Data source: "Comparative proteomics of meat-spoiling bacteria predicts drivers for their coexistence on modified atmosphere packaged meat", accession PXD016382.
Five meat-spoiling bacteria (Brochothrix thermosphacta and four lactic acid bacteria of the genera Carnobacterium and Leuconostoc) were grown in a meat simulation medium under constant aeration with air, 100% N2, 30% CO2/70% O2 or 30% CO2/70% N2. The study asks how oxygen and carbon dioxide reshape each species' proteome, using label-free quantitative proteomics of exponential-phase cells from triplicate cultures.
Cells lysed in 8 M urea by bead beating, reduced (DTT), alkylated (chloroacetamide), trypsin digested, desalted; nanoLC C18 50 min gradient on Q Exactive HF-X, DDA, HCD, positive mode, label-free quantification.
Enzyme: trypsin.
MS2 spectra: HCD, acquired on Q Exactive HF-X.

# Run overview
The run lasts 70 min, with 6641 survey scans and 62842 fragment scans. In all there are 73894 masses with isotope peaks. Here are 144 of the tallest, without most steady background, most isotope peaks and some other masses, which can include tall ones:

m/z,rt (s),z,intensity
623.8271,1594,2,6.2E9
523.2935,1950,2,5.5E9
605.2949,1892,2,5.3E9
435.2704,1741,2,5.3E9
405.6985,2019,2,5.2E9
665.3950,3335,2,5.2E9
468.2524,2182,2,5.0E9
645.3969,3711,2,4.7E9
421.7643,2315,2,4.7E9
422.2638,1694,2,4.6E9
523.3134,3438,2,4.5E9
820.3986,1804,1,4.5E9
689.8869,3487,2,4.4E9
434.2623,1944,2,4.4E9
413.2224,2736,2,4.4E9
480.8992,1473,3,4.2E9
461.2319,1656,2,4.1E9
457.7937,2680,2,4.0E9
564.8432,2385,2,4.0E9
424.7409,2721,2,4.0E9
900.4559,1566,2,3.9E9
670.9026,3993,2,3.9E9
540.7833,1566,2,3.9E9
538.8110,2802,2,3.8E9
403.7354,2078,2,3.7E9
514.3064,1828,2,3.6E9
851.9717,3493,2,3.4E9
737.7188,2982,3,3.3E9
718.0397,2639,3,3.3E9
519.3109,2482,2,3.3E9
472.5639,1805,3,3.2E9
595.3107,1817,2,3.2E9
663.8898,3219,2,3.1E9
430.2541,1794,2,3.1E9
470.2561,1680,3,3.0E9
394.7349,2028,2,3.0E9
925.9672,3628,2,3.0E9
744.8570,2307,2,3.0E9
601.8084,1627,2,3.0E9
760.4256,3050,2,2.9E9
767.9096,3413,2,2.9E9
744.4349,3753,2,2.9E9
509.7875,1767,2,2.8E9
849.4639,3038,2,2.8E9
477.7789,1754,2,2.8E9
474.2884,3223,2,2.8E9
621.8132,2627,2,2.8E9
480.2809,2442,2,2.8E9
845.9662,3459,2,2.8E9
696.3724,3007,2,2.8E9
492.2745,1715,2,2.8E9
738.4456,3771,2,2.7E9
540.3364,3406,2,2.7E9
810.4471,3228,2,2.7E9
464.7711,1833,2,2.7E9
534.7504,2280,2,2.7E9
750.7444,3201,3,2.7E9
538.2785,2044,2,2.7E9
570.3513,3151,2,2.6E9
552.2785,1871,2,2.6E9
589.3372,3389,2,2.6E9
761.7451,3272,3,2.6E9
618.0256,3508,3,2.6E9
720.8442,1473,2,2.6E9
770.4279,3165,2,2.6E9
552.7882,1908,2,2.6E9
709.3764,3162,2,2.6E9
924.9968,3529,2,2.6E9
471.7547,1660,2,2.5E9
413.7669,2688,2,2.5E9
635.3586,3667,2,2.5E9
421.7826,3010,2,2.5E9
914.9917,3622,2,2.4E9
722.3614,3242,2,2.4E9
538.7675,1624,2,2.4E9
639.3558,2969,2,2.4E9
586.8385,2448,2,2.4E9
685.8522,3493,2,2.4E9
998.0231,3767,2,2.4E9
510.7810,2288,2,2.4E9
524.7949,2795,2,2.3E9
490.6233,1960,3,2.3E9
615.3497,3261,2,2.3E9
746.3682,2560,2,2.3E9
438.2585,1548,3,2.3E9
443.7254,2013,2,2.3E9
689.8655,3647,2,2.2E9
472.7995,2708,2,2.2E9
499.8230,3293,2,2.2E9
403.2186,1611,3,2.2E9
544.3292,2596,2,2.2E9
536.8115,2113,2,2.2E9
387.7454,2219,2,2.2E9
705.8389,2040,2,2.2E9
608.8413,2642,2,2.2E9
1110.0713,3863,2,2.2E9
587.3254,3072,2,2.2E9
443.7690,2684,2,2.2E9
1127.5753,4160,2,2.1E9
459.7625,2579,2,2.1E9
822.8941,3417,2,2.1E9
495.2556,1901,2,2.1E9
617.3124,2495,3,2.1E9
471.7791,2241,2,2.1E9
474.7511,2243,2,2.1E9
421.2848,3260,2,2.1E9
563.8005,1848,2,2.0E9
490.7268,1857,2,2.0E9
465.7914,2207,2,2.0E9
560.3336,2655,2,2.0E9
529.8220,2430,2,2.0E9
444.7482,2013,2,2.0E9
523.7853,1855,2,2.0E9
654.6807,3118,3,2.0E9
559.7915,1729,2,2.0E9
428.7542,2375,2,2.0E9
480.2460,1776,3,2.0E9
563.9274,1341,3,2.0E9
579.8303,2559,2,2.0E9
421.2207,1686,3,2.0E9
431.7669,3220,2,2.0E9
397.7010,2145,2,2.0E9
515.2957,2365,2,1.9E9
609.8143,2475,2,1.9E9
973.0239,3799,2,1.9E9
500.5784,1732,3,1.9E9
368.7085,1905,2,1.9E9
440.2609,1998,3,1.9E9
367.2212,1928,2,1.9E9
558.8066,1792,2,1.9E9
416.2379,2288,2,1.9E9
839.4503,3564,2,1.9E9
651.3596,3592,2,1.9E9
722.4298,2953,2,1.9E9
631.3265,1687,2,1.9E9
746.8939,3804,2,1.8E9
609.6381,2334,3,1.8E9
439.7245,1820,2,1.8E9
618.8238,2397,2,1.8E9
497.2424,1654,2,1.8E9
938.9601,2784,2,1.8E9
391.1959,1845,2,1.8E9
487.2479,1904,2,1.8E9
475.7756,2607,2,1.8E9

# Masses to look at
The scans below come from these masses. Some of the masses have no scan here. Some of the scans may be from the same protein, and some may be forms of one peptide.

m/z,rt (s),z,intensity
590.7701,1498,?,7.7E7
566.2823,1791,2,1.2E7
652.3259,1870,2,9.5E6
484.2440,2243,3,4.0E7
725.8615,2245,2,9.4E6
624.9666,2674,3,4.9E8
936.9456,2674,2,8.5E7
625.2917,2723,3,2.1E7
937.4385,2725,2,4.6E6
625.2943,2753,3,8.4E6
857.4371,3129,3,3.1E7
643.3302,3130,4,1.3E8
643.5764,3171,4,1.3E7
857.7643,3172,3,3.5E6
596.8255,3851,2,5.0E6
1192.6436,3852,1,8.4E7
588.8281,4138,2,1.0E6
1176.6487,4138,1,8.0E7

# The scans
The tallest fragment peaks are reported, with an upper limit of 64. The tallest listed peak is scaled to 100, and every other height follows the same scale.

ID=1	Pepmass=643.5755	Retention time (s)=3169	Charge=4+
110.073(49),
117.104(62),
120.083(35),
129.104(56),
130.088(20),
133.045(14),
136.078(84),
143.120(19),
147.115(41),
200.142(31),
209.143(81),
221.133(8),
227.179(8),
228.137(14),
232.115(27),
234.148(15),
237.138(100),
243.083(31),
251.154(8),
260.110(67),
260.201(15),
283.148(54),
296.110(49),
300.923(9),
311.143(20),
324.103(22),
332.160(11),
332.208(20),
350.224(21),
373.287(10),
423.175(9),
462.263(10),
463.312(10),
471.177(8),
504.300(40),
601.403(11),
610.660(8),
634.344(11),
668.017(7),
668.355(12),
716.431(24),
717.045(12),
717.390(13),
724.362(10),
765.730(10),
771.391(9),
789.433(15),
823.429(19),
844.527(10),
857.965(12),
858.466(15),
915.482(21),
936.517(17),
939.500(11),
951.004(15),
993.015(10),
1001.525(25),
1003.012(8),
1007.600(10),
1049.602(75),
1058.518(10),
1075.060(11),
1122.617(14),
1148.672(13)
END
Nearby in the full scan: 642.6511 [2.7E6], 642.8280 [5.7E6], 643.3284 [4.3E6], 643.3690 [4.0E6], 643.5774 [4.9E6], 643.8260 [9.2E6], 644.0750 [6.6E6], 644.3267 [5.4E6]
ID: VC(cam)YFTAN(deam)HIDNIDYKDVELLK [strong, 90%]; or VC(cam)YFTANHIDN(deam)IDYKDVELLK [very weak, 5%]
Peak annotations for the first candidate: imm. H at 110.073, imm. F at 120.083, y(1)-H2O at 129.104, y(1)-NH3 at 130.088, imm. C(cam) at 133.045, imm. Y at 136.078, y(1) at 147.115, NI-CO internal at 200.142, LL internal at 227.179, NI internal at 228.137, a(2) at 232.115, HI internal at 251.154, b(2) at 260.110, y(2) at 260.201, YF-CO internal at 283.148, C(cam)Y-CO internal at 296.110, YF internal at 311.143, C(cam)Y internal at 324.103, y(3) at 373.287, b(3) at 423.175, C(cam)YF internal at 471.177, y(8)^2 at 504.300, y(5) at 601.403, y(15)^3 at 610.660, y(16)^3 at 634.344, y(17)^3 at 668.017, y(17)^3+i at 668.355, y(6) at 716.431, y(18)^3 at 717.045, y(19)^3 at 771.391, y(13)^2 at 789.433, y(7) at 844.527, y(14)^2 at 857.965, y(14)^2+i at 858.466, y(15)^2 at 915.482, y(16)^2 at 951.004, y(17)-NH3^2 at 993.015, y(17)^2 at 1001.525, y(8) at 1007.600, y(18)^2 at 1075.060, y(9) at 1122.617

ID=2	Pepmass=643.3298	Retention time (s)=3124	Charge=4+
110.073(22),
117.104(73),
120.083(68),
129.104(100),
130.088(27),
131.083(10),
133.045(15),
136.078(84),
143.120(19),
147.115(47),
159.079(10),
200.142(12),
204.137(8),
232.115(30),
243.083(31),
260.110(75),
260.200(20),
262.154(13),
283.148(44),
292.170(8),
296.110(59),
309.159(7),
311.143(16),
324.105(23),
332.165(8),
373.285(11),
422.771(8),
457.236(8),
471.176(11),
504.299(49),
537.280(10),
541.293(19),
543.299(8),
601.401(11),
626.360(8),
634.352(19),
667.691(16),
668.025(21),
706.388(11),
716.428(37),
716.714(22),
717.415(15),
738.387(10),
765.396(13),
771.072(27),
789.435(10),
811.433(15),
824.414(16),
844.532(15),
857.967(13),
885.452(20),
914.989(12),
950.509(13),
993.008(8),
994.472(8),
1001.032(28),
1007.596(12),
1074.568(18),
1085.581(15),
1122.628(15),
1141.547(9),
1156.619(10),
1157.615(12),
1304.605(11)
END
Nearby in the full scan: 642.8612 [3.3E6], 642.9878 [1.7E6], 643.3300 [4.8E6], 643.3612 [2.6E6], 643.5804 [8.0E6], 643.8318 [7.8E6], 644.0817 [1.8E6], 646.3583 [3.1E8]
Against scan 1, this peptide measures about 0.98 Da lighter. Shared peaks include scan 1's y(5), y(6), y(7), y(8), y(8)^2, y(9), y(13)^2 and y(14)^2. Shifted by that mass, divided by the ion's charge: that scan's y(15)^2 to 914.989, y(16)^2 to 950.509, y(17)^2 to 1001.032, y(17)^3 to 667.691, y(18)^2 to 1074.568.
ID: VC(cam)YFTANHIDNIDYKDVELLK [very strong, 99%]
Peak annotations: imm. H at 110.073, imm. F at 120.083, y(1)-H2O at 129.104, y(1)-NH3 at 130.088, imm. C(cam) at 133.045, imm. Y at 136.078, y(1) at 147.115, a(2) at 232.115, b(2) at 260.110, y(2) at 260.200, YF-CO internal at 283.148, YK internal at 292.170, C(cam)Y-CO internal at 296.110, YF internal at 311.143, C(cam)Y internal at 324.105, y(3) at 373.285, y(7)^2 at 422.771, DVEL internal at 457.236, C(cam)YF internal at 471.176, y(8)^2 at 504.299, y(5) at 601.401, y(17)^3 at 667.691, y(17)^3+i at 668.025, y(6) at 716.428, y(18)^3 at 716.714, y(19)^3 at 771.072, y(13)^2 at 789.435, y(20)^3 at 824.414, y(7) at 844.532, y(14)^2 at 857.967, y(15)^2 at 914.989, y(16)^2 at 950.509, y(17)^2 at 1001.032, y(8) at 1007.596, y(18)^2 at 1074.568, y(9) at 1122.628

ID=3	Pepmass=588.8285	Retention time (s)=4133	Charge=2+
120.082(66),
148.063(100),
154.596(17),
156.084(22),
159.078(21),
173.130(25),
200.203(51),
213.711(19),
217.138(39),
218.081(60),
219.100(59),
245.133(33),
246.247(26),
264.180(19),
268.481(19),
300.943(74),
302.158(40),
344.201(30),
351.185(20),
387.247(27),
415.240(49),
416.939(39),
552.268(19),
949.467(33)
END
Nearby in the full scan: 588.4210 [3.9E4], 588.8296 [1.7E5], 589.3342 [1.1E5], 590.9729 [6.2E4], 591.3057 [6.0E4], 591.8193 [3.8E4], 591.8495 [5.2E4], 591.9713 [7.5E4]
ID: IMGLLPFVSAE [very strong, 99%]
Peak annotations: imm. F at 120.082, y(1) at 148.063, SA internal at 159.078, a(2) at 217.138, y(2) at 219.100, b(2) at 245.133, b(3) at 302.158, PFV internal at 344.201, a(4) at 387.247, b(4) at 415.240, y(5) at 552.268

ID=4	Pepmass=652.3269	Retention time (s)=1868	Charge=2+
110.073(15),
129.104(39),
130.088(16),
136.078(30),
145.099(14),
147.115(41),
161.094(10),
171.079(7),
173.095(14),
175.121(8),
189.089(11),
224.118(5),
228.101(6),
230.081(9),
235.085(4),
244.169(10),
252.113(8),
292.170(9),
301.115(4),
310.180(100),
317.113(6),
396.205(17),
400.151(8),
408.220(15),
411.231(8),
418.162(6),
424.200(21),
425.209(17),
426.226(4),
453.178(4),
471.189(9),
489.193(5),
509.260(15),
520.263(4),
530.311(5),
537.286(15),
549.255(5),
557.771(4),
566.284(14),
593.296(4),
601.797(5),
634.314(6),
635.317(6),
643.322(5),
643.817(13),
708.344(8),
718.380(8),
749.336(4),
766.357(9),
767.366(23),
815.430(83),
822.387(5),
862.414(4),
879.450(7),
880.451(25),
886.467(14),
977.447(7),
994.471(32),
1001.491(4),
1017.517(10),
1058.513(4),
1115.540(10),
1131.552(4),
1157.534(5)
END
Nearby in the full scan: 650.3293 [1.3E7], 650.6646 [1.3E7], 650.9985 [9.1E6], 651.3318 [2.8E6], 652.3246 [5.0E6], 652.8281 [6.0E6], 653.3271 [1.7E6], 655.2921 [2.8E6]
ID: TANHIDNIDYK [very strong, 99%]
Peak annotations: imm. H at 110.073, y(1)-H2O at 129.104, y(1)-NH3 at 130.088, imm. Y at 136.078, a(2) at 145.099, y(1) at 147.115, b(2) at 173.095, NH-CO internal at 224.118, DN internal at 230.081, NH internal at 252.113, y(2)-H2O at 292.170, y(2) at 310.180, a(4) at 396.205, b(4) at 424.200, y(3) at 425.209, y(8)^2 at 509.260, b(5)-NH3 at 520.263, b(5) at 537.286, y(9)-NH3^2 at 557.771, y(9)^2 at 566.284, y(10)^2 at 601.797, y(5)-NH3 at 635.317, p-H2O^2 at 643.322, p-NH3^2 at 643.817, b(7)-NH3 at 749.336, b(7) at 766.357, y(6) at 767.366, b(8)-NH3 at 862.414, b(8) at 879.450, y(7) at 880.451, b(9)-NH3 at 977.447, b(9) at 994.471, y(8) at 1017.517, y(9) at 1131.552, b(10) at 1157.534

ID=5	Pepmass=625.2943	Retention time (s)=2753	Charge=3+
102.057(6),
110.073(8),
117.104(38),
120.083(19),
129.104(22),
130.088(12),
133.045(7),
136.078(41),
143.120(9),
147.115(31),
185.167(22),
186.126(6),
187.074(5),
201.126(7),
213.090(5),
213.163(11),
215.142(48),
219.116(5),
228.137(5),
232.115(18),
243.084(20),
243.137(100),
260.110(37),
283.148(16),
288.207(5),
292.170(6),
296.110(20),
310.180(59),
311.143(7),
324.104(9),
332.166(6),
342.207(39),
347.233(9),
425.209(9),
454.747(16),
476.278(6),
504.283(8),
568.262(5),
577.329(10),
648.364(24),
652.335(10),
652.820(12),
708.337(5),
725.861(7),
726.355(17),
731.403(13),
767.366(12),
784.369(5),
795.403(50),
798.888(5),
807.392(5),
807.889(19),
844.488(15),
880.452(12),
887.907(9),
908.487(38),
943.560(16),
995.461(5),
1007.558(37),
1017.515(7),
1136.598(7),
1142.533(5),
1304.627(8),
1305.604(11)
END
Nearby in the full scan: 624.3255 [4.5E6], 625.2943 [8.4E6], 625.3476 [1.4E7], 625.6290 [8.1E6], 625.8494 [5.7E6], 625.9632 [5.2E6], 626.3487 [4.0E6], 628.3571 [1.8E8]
Against scan 1, the neutral mass is about 697.41 Da lighter. Recurring here: that scan's b(2) and y(1). Shifted by that mass, divided by the ion's charge: that scan's y(8) to 310.180 (y(2) here), y(9) to 425.209 (y(3) here), y(17)^2 to 652.820 (y(11)^2 here), y(18)^2 to 726.355 (y(12)^2 here).
ID: VC(cam)YFTAN(deam)HIDNIDYK [strong, 95%]
Peak annotations: imm. H at 110.073, imm. F at 120.083, y(1)-H2O at 129.104, y(1)-NH3 at 130.088, imm. C(cam) at 133.045, imm. Y at 136.078, y(1) at 147.115, a(2) at 232.115, b(2) at 260.110, y(2)-H2O at 292.170, y(2) at 310.180, y(3) at 425.209, y(5) at 652.335, y(11)^2 at 652.820, y(12)^2 at 726.355, y(6) at 767.366, y(13)-H2O^2 at 798.888, y(13)^2 at 807.889, y(7) at 880.452, y(14)^2 at 887.907, y(8) at 1017.515, y(11) at 1304.627

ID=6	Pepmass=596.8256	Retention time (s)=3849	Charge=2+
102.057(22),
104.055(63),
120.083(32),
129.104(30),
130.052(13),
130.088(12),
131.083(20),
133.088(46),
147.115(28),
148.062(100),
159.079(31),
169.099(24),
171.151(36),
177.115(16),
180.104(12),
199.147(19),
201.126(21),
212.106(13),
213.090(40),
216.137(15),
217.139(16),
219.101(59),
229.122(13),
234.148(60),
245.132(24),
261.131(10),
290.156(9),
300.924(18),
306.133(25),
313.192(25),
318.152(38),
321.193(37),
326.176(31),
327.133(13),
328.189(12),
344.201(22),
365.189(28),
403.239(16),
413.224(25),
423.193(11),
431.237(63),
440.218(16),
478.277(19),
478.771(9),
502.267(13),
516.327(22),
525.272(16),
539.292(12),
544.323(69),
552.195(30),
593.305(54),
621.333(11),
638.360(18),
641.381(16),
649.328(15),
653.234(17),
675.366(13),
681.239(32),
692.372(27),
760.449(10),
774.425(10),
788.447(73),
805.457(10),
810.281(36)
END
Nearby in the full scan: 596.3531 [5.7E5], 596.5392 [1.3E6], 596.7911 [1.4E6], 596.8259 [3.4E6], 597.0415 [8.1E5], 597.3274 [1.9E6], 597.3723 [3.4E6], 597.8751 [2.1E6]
Compared with scan 3, this peptide measures about 15.99 Da heavier. Shared peaks include that scan's y(1) and y(2). Moved by the same mass: that scan's b(2) to 261.131, b(3) to 318.152, b(4) to 431.237.
ID: IM(ox)GLLPFVSAE [very strong, 99%]
Peak annotations: imm. E at 102.057, imm. M at 104.055, imm. F at 120.083, y(1)-H2O at 130.052, y(1) at 148.062, y(2) at 219.101, b(2) at 261.131, a(3) at 290.156, y(3) at 306.133, b(3) at 318.152, PFV internal at 344.201, a(4) at 403.239, b(4)-H2O at 413.224, b(4) at 431.237, a(5) at 516.327, b(5) at 544.323, b(6) at 641.381, y(6) at 649.328, a(7) at 760.449, b(7) at 788.447

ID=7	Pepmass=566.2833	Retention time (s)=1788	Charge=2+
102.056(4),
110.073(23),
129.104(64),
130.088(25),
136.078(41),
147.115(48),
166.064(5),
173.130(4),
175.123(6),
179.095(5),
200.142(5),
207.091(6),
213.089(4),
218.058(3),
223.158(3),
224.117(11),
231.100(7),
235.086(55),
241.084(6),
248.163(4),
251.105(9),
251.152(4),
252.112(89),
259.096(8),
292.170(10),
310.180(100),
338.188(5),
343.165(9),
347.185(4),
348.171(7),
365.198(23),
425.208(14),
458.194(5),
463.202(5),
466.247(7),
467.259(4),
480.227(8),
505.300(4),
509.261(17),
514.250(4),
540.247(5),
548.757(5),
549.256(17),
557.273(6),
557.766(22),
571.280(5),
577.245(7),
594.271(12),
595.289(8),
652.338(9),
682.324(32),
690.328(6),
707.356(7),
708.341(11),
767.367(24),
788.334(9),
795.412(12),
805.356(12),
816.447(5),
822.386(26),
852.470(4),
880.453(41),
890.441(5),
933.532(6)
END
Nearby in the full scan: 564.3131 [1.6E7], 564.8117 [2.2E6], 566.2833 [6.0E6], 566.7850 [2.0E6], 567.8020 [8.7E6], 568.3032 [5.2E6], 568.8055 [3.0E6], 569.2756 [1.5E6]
Compared with scan 4, this peptide measures about 172.09 Da lighter. The peaks in common include scan 4's y(1), y(2), y(3), y(6), y(7) and y(8)^2. Moved by the same mass: that scan's b(4) to 252.112 (b(2) here), b(5) to 365.198 (b(3) here), b(7) to 594.271 (b(5) here), b(8) to 707.356 (b(6) here), b(9) to 822.386 (b(7) here).
ID: NHIDNIDYK [very strong, 99%]
Peak annotations: imm. H at 110.073, y(1)-H2O at 129.104, y(1)-NH3 at 130.088, imm. Y at 136.078, y(1) at 147.115, HI-CO internal at 223.158, a(2) at 224.117, b(2)-NH3 at 235.086, HI internal at 251.152, b(2) at 252.112, y(2)-H2O at 292.170, y(2) at 310.180, IDN internal at 343.165, b(3)-H2O at 347.185, b(3)-NH3 at 348.171, b(3) at 365.198, y(3) at 425.208, DNID internal at 458.194, b(4)-NH3 at 463.202, b(4) at 480.227, y(8)^2 at 509.261, p-H2O^2 at 557.273, p-NH3^2 at 557.766, b(5)-NH3 at 577.245, b(5) at 594.271, y(5) at 652.338, b(6)-NH3 at 690.328, b(6) at 707.356, y(6) at 767.367, b(7)-NH3 at 805.356, b(7) at 822.386, y(7) at 880.453

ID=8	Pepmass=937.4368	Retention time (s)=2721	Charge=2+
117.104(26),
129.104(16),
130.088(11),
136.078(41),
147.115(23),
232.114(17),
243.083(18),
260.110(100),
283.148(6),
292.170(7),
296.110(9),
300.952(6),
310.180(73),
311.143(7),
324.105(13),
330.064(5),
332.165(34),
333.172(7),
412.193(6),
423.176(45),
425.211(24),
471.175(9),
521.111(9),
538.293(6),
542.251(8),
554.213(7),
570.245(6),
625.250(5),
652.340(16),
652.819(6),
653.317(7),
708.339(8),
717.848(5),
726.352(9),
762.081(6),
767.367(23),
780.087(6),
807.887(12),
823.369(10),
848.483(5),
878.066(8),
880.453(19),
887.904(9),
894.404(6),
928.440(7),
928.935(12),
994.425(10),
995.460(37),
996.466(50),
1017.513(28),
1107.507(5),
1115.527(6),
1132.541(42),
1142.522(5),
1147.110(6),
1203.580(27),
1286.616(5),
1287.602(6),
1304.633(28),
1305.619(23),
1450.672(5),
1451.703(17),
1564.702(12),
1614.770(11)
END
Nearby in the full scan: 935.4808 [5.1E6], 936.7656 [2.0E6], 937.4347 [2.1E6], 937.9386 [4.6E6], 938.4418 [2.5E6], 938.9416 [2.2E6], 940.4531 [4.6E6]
The same neutral mass as scan 5, in a different charge state. Recurring here: scan 5's y(6), y(7), y(8), y(11), y(11)^2, y(12)^2, y(13)^2 and y(14)^2.
ID: VC(cam)YFTAN(deam)HIDNIDYK [very strong, 99%]
Peak annotations: y(1)-H2O at 129.104, y(1)-NH3 at 130.088, imm. Y at 136.078, y(1) at 147.115, a(2) at 232.114, b(2) at 260.110, YF-CO internal at 283.148, y(2)-H2O at 292.170, C(cam)Y-CO internal at 296.110, y(2) at 310.180, YF internal at 311.143, C(cam)Y internal at 324.105, YFT internal at 412.193, b(3) at 423.176, y(3) at 425.211, C(cam)YF internal at 471.175, y(4) at 538.293, a(4) at 542.251, b(4) at 570.245, y(5) at 652.340, y(11)^2 at 652.819, y(11)^2+i at 653.317, y(12)^2 at 726.352, y(6) at 767.367, y(13)^2 at 807.887, y(7) at 880.453, y(14)^2 at 887.904, p-H2O^2 at 928.440, p-H2O^2+i at 928.935, b(8) at 994.425, y(8) at 1017.513, b(9) at 1107.507, y(9) at 1132.541, y(10) at 1203.580, y(11)-H2O at 1286.616, y(11)-NH3 at 1287.602, y(11) at 1304.633, y(12) at 1451.703, b(13) at 1564.702, y(13) at 1614.770

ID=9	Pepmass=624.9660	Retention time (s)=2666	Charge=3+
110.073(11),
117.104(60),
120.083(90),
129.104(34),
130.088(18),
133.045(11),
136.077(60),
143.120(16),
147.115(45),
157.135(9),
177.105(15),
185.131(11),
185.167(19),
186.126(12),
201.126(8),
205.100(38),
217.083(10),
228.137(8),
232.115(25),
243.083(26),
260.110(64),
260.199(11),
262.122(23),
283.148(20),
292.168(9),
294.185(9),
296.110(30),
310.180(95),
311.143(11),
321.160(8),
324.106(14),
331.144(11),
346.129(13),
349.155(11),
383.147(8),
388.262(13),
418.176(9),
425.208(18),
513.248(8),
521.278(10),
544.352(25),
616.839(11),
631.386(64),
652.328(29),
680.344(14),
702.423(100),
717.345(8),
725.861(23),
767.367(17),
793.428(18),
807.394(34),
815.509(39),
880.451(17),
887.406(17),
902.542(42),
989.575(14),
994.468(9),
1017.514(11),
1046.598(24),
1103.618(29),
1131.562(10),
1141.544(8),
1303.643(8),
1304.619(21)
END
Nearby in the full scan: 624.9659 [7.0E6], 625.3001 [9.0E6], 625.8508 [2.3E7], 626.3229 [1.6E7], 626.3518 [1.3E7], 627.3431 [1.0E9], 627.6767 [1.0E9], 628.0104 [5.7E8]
Relative to scan 8, this peptide measures about 0.98 Da lighter. Recurring here: that scan's b(2), y(1), y(2), y(3), y(6), y(7) and y(8). Moved by the same mass, divided by the ion's charge: scan 8's y(9) to 1131.562, y(11) to 1303.643, y(12)^2 to 725.861, y(13)^2 to 807.394, y(14)^2 to 887.406.
ID: VC(cam)YFTANHIDNIDYK [very strong, 99%]
Peak annotations: imm. H at 110.073, imm. F at 120.083, y(1)-H2O at 129.104, y(1)-NH3 at 130.088, imm. C(cam) at 133.045, imm. Y at 136.077, y(1) at 147.115, a(2) at 232.115, b(2) at 260.110, y(2)-H2O at 292.168, y(2) at 310.180, y(3) at 425.208, y(12)-NH3^2 at 717.345, y(12)^2 at 725.861, y(6) at 767.367, y(13)^2 at 807.394, y(7) at 880.451, y(14)^2 at 887.406, y(8) at 1017.514, y(9) at 1131.562, y(11) at 1303.643
Probably mixed in: FGGSSLASGVQLK/2 at m/z 625.85, with b(2) at 205.100, y(2) at 260.199, b(3) at 262.122, b(4) at 349.155, y(3) at 388.262, y(5) at 544.352, y(6) at 631.386, y(7) at 702.423, y(8) at 815.509, y(9) at 902.542, y(10) at 989.575, y(11) at 1046.598, y(12) at 1103.618

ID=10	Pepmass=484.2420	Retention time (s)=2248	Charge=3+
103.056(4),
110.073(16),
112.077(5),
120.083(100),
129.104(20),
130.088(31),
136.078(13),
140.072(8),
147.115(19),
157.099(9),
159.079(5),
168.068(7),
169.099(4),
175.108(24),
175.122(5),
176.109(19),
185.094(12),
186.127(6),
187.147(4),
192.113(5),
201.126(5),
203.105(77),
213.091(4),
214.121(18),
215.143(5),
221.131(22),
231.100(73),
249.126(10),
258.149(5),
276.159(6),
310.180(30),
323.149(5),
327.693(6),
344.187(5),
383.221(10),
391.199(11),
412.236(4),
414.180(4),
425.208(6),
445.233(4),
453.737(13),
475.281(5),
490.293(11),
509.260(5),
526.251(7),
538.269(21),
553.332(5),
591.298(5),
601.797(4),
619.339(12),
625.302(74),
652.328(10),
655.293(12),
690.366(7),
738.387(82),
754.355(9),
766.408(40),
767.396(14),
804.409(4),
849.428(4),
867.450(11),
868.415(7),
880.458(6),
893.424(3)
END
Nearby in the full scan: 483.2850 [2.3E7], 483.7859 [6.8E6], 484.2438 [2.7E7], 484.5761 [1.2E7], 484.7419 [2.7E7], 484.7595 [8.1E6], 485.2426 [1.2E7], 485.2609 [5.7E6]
Against scan 4, the neutral mass is about 147.06 Da heavier. The peaks in common include scan 4's y(1), y(2), y(3), y(7), y(8)^2 and y(10)^2.
ID: FTANHIDNIDYK [strong, 90%]
Peak annotations: imm. H at 110.073, imm. F at 120.083, y(1)-H2O at 129.104, y(1)-NH3 at 130.088, imm. Y at 136.078, y(1) at 147.115, a(2) at 221.131, b(2) at 249.126, y(2) at 310.180, ANH internal at 323.149, y(3) at 425.208, y(8)^2 at 509.260, y(10)^2 at 601.797, y(7) at 880.458

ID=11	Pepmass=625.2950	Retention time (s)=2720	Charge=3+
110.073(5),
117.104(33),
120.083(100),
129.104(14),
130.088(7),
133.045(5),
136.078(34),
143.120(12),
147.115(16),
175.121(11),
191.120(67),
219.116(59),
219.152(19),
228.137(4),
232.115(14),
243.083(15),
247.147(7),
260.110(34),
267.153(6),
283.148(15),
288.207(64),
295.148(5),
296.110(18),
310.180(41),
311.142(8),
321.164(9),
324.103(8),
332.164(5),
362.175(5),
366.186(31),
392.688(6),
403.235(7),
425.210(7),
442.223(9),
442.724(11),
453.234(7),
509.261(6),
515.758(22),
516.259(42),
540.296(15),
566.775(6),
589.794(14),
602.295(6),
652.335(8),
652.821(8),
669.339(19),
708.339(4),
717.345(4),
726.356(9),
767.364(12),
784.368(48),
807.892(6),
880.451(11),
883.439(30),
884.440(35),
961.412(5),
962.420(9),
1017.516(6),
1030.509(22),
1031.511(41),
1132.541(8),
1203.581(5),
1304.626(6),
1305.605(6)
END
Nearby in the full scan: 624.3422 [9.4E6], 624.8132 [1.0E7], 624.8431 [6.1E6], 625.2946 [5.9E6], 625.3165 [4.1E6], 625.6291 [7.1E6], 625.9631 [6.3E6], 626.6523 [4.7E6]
The same precursor as scan 5. The peaks in common include scan 5's y(5), y(6), y(7), y(8), y(11), y(11)^2, y(12)^2 and y(13)^2.
ID: VC(cam)YFTAN(deam)HIDNIDYK [very strong, 99%]
Peak annotations: imm. H at 110.073, imm. F at 120.083, y(1)-H2O at 129.104, y(1)-NH3 at 130.088, imm. C(cam) at 133.045, imm. Y at 136.078, y(1) at 147.115, a(2) at 232.115, b(2) at 260.110, y(2) at 310.180, y(3) at 425.210, y(8)^2 at 509.261, y(9)^2 at 566.775, y(10)^2 at 602.295, y(5) at 652.335, y(11)^2 at 652.821, y(12)-H2O^2 at 717.345, y(12)^2 at 726.356, y(6) at 767.364, y(13)^2 at 807.892, y(7) at 880.451, y(8) at 1017.516, y(9) at 1132.541, y(10) at 1203.581, y(11) at 1304.626

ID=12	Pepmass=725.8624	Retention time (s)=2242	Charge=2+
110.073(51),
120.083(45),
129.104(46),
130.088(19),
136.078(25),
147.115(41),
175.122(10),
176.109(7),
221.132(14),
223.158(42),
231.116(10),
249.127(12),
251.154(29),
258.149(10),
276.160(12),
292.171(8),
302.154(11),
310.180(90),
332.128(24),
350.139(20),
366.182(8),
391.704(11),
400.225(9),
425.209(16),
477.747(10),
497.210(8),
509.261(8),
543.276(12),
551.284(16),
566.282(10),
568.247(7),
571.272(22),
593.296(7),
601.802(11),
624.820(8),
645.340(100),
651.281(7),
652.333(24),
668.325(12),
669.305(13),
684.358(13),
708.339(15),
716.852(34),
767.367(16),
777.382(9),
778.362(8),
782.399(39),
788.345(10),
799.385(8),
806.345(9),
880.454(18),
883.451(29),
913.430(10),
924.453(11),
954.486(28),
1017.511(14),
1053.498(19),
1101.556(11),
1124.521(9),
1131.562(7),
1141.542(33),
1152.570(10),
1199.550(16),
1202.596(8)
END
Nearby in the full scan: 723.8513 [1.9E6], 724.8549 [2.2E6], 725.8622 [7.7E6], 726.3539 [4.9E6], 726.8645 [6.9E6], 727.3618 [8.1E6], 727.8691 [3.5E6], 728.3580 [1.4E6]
The same neutral mass as scan 10, at another charge and at about the same time. The peaks in common include that scan's b(2), y(1), y(2), y(3), y(7), y(8)^2 and y(10)^2.
ID: FTANHIDNIDYK [very strong, 99%]
Peak annotations: imm. H at 110.073, imm. F at 120.083, y(1)-H2O at 129.104, y(1)-NH3 at 130.088, imm. Y at 136.078, y(1) at 147.115, a(2) at 221.132, HI-CO internal at 223.158, b(2)-H2O at 231.116, b(2) at 249.127, HI internal at 251.154, a(3) at 292.171, b(3)-H2O at 302.154, y(2) at 310.180, HID internal at 366.182, y(3) at 425.209, y(8)^2 at 509.261, a(5) at 543.276, y(9)^2 at 566.282, b(5) at 571.272, y(10)^2 at 601.802, y(5) at 652.333, b(6) at 684.358, p-H2O^2 at 716.852, y(6) at 767.367, b(7) at 799.385, y(7) at 880.454, b(8) at 913.430, y(8) at 1017.511, b(10)-NH3 at 1124.521, y(9) at 1131.562, b(10) at 1141.542, y(10) at 1202.596

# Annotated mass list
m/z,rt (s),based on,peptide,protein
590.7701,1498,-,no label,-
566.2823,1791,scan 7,NHIDNIDYK,rpsR
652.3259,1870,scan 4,TANHIDNIDYK,rpsR
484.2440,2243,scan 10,FTANHIDNIDYK,rpsR
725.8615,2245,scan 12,FTANHIDNIDYK,rpsR
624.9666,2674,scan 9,VC(cam)YFTANHIDNIDYK,rpsR
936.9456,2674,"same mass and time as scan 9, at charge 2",VC(cam)YFTANHIDNIDYK,rpsR
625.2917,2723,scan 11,VC(cam)YFTAN(deam)HIDNIDYK,rpsR
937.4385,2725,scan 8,VC(cam)YFTAN(deam)HIDNIDYK,rpsR
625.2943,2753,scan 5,VC(cam)YFTAN(deam)HIDNIDYK,rpsR
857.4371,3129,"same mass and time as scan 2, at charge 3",VC(cam)YFTANHIDNIDYKDVELLK,rpsR
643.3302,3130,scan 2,VC(cam)YFTANHIDNIDYKDVELLK,rpsR
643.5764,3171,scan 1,VC(cam)YFTAN(deam)HIDNIDYKDVELLK (site uncertain),rpsR
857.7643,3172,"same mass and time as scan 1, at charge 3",VC(cam)YFTAN(deam)HIDNIDYKDVELLK (site uncertain),rpsR
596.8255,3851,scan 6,IM(ox)GLLPFVSAE,rpsR
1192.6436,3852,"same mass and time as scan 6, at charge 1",IM(ox)GLLPFVSAE,rpsR
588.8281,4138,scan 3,IMGLLPFVSAE,rpsR
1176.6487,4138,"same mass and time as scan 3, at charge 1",IMGLLPFVSAE,rpsR

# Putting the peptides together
- Scans 1, 2, 3, 4, 5, 6, 7, 8, 9, 10, 11 and 12: 6 peptides of Small ribosomal subunit protein bS18 (rpsR, A0AAW9K6A3). These scans cover residues 14-34 and 68-78 of its 78 residues.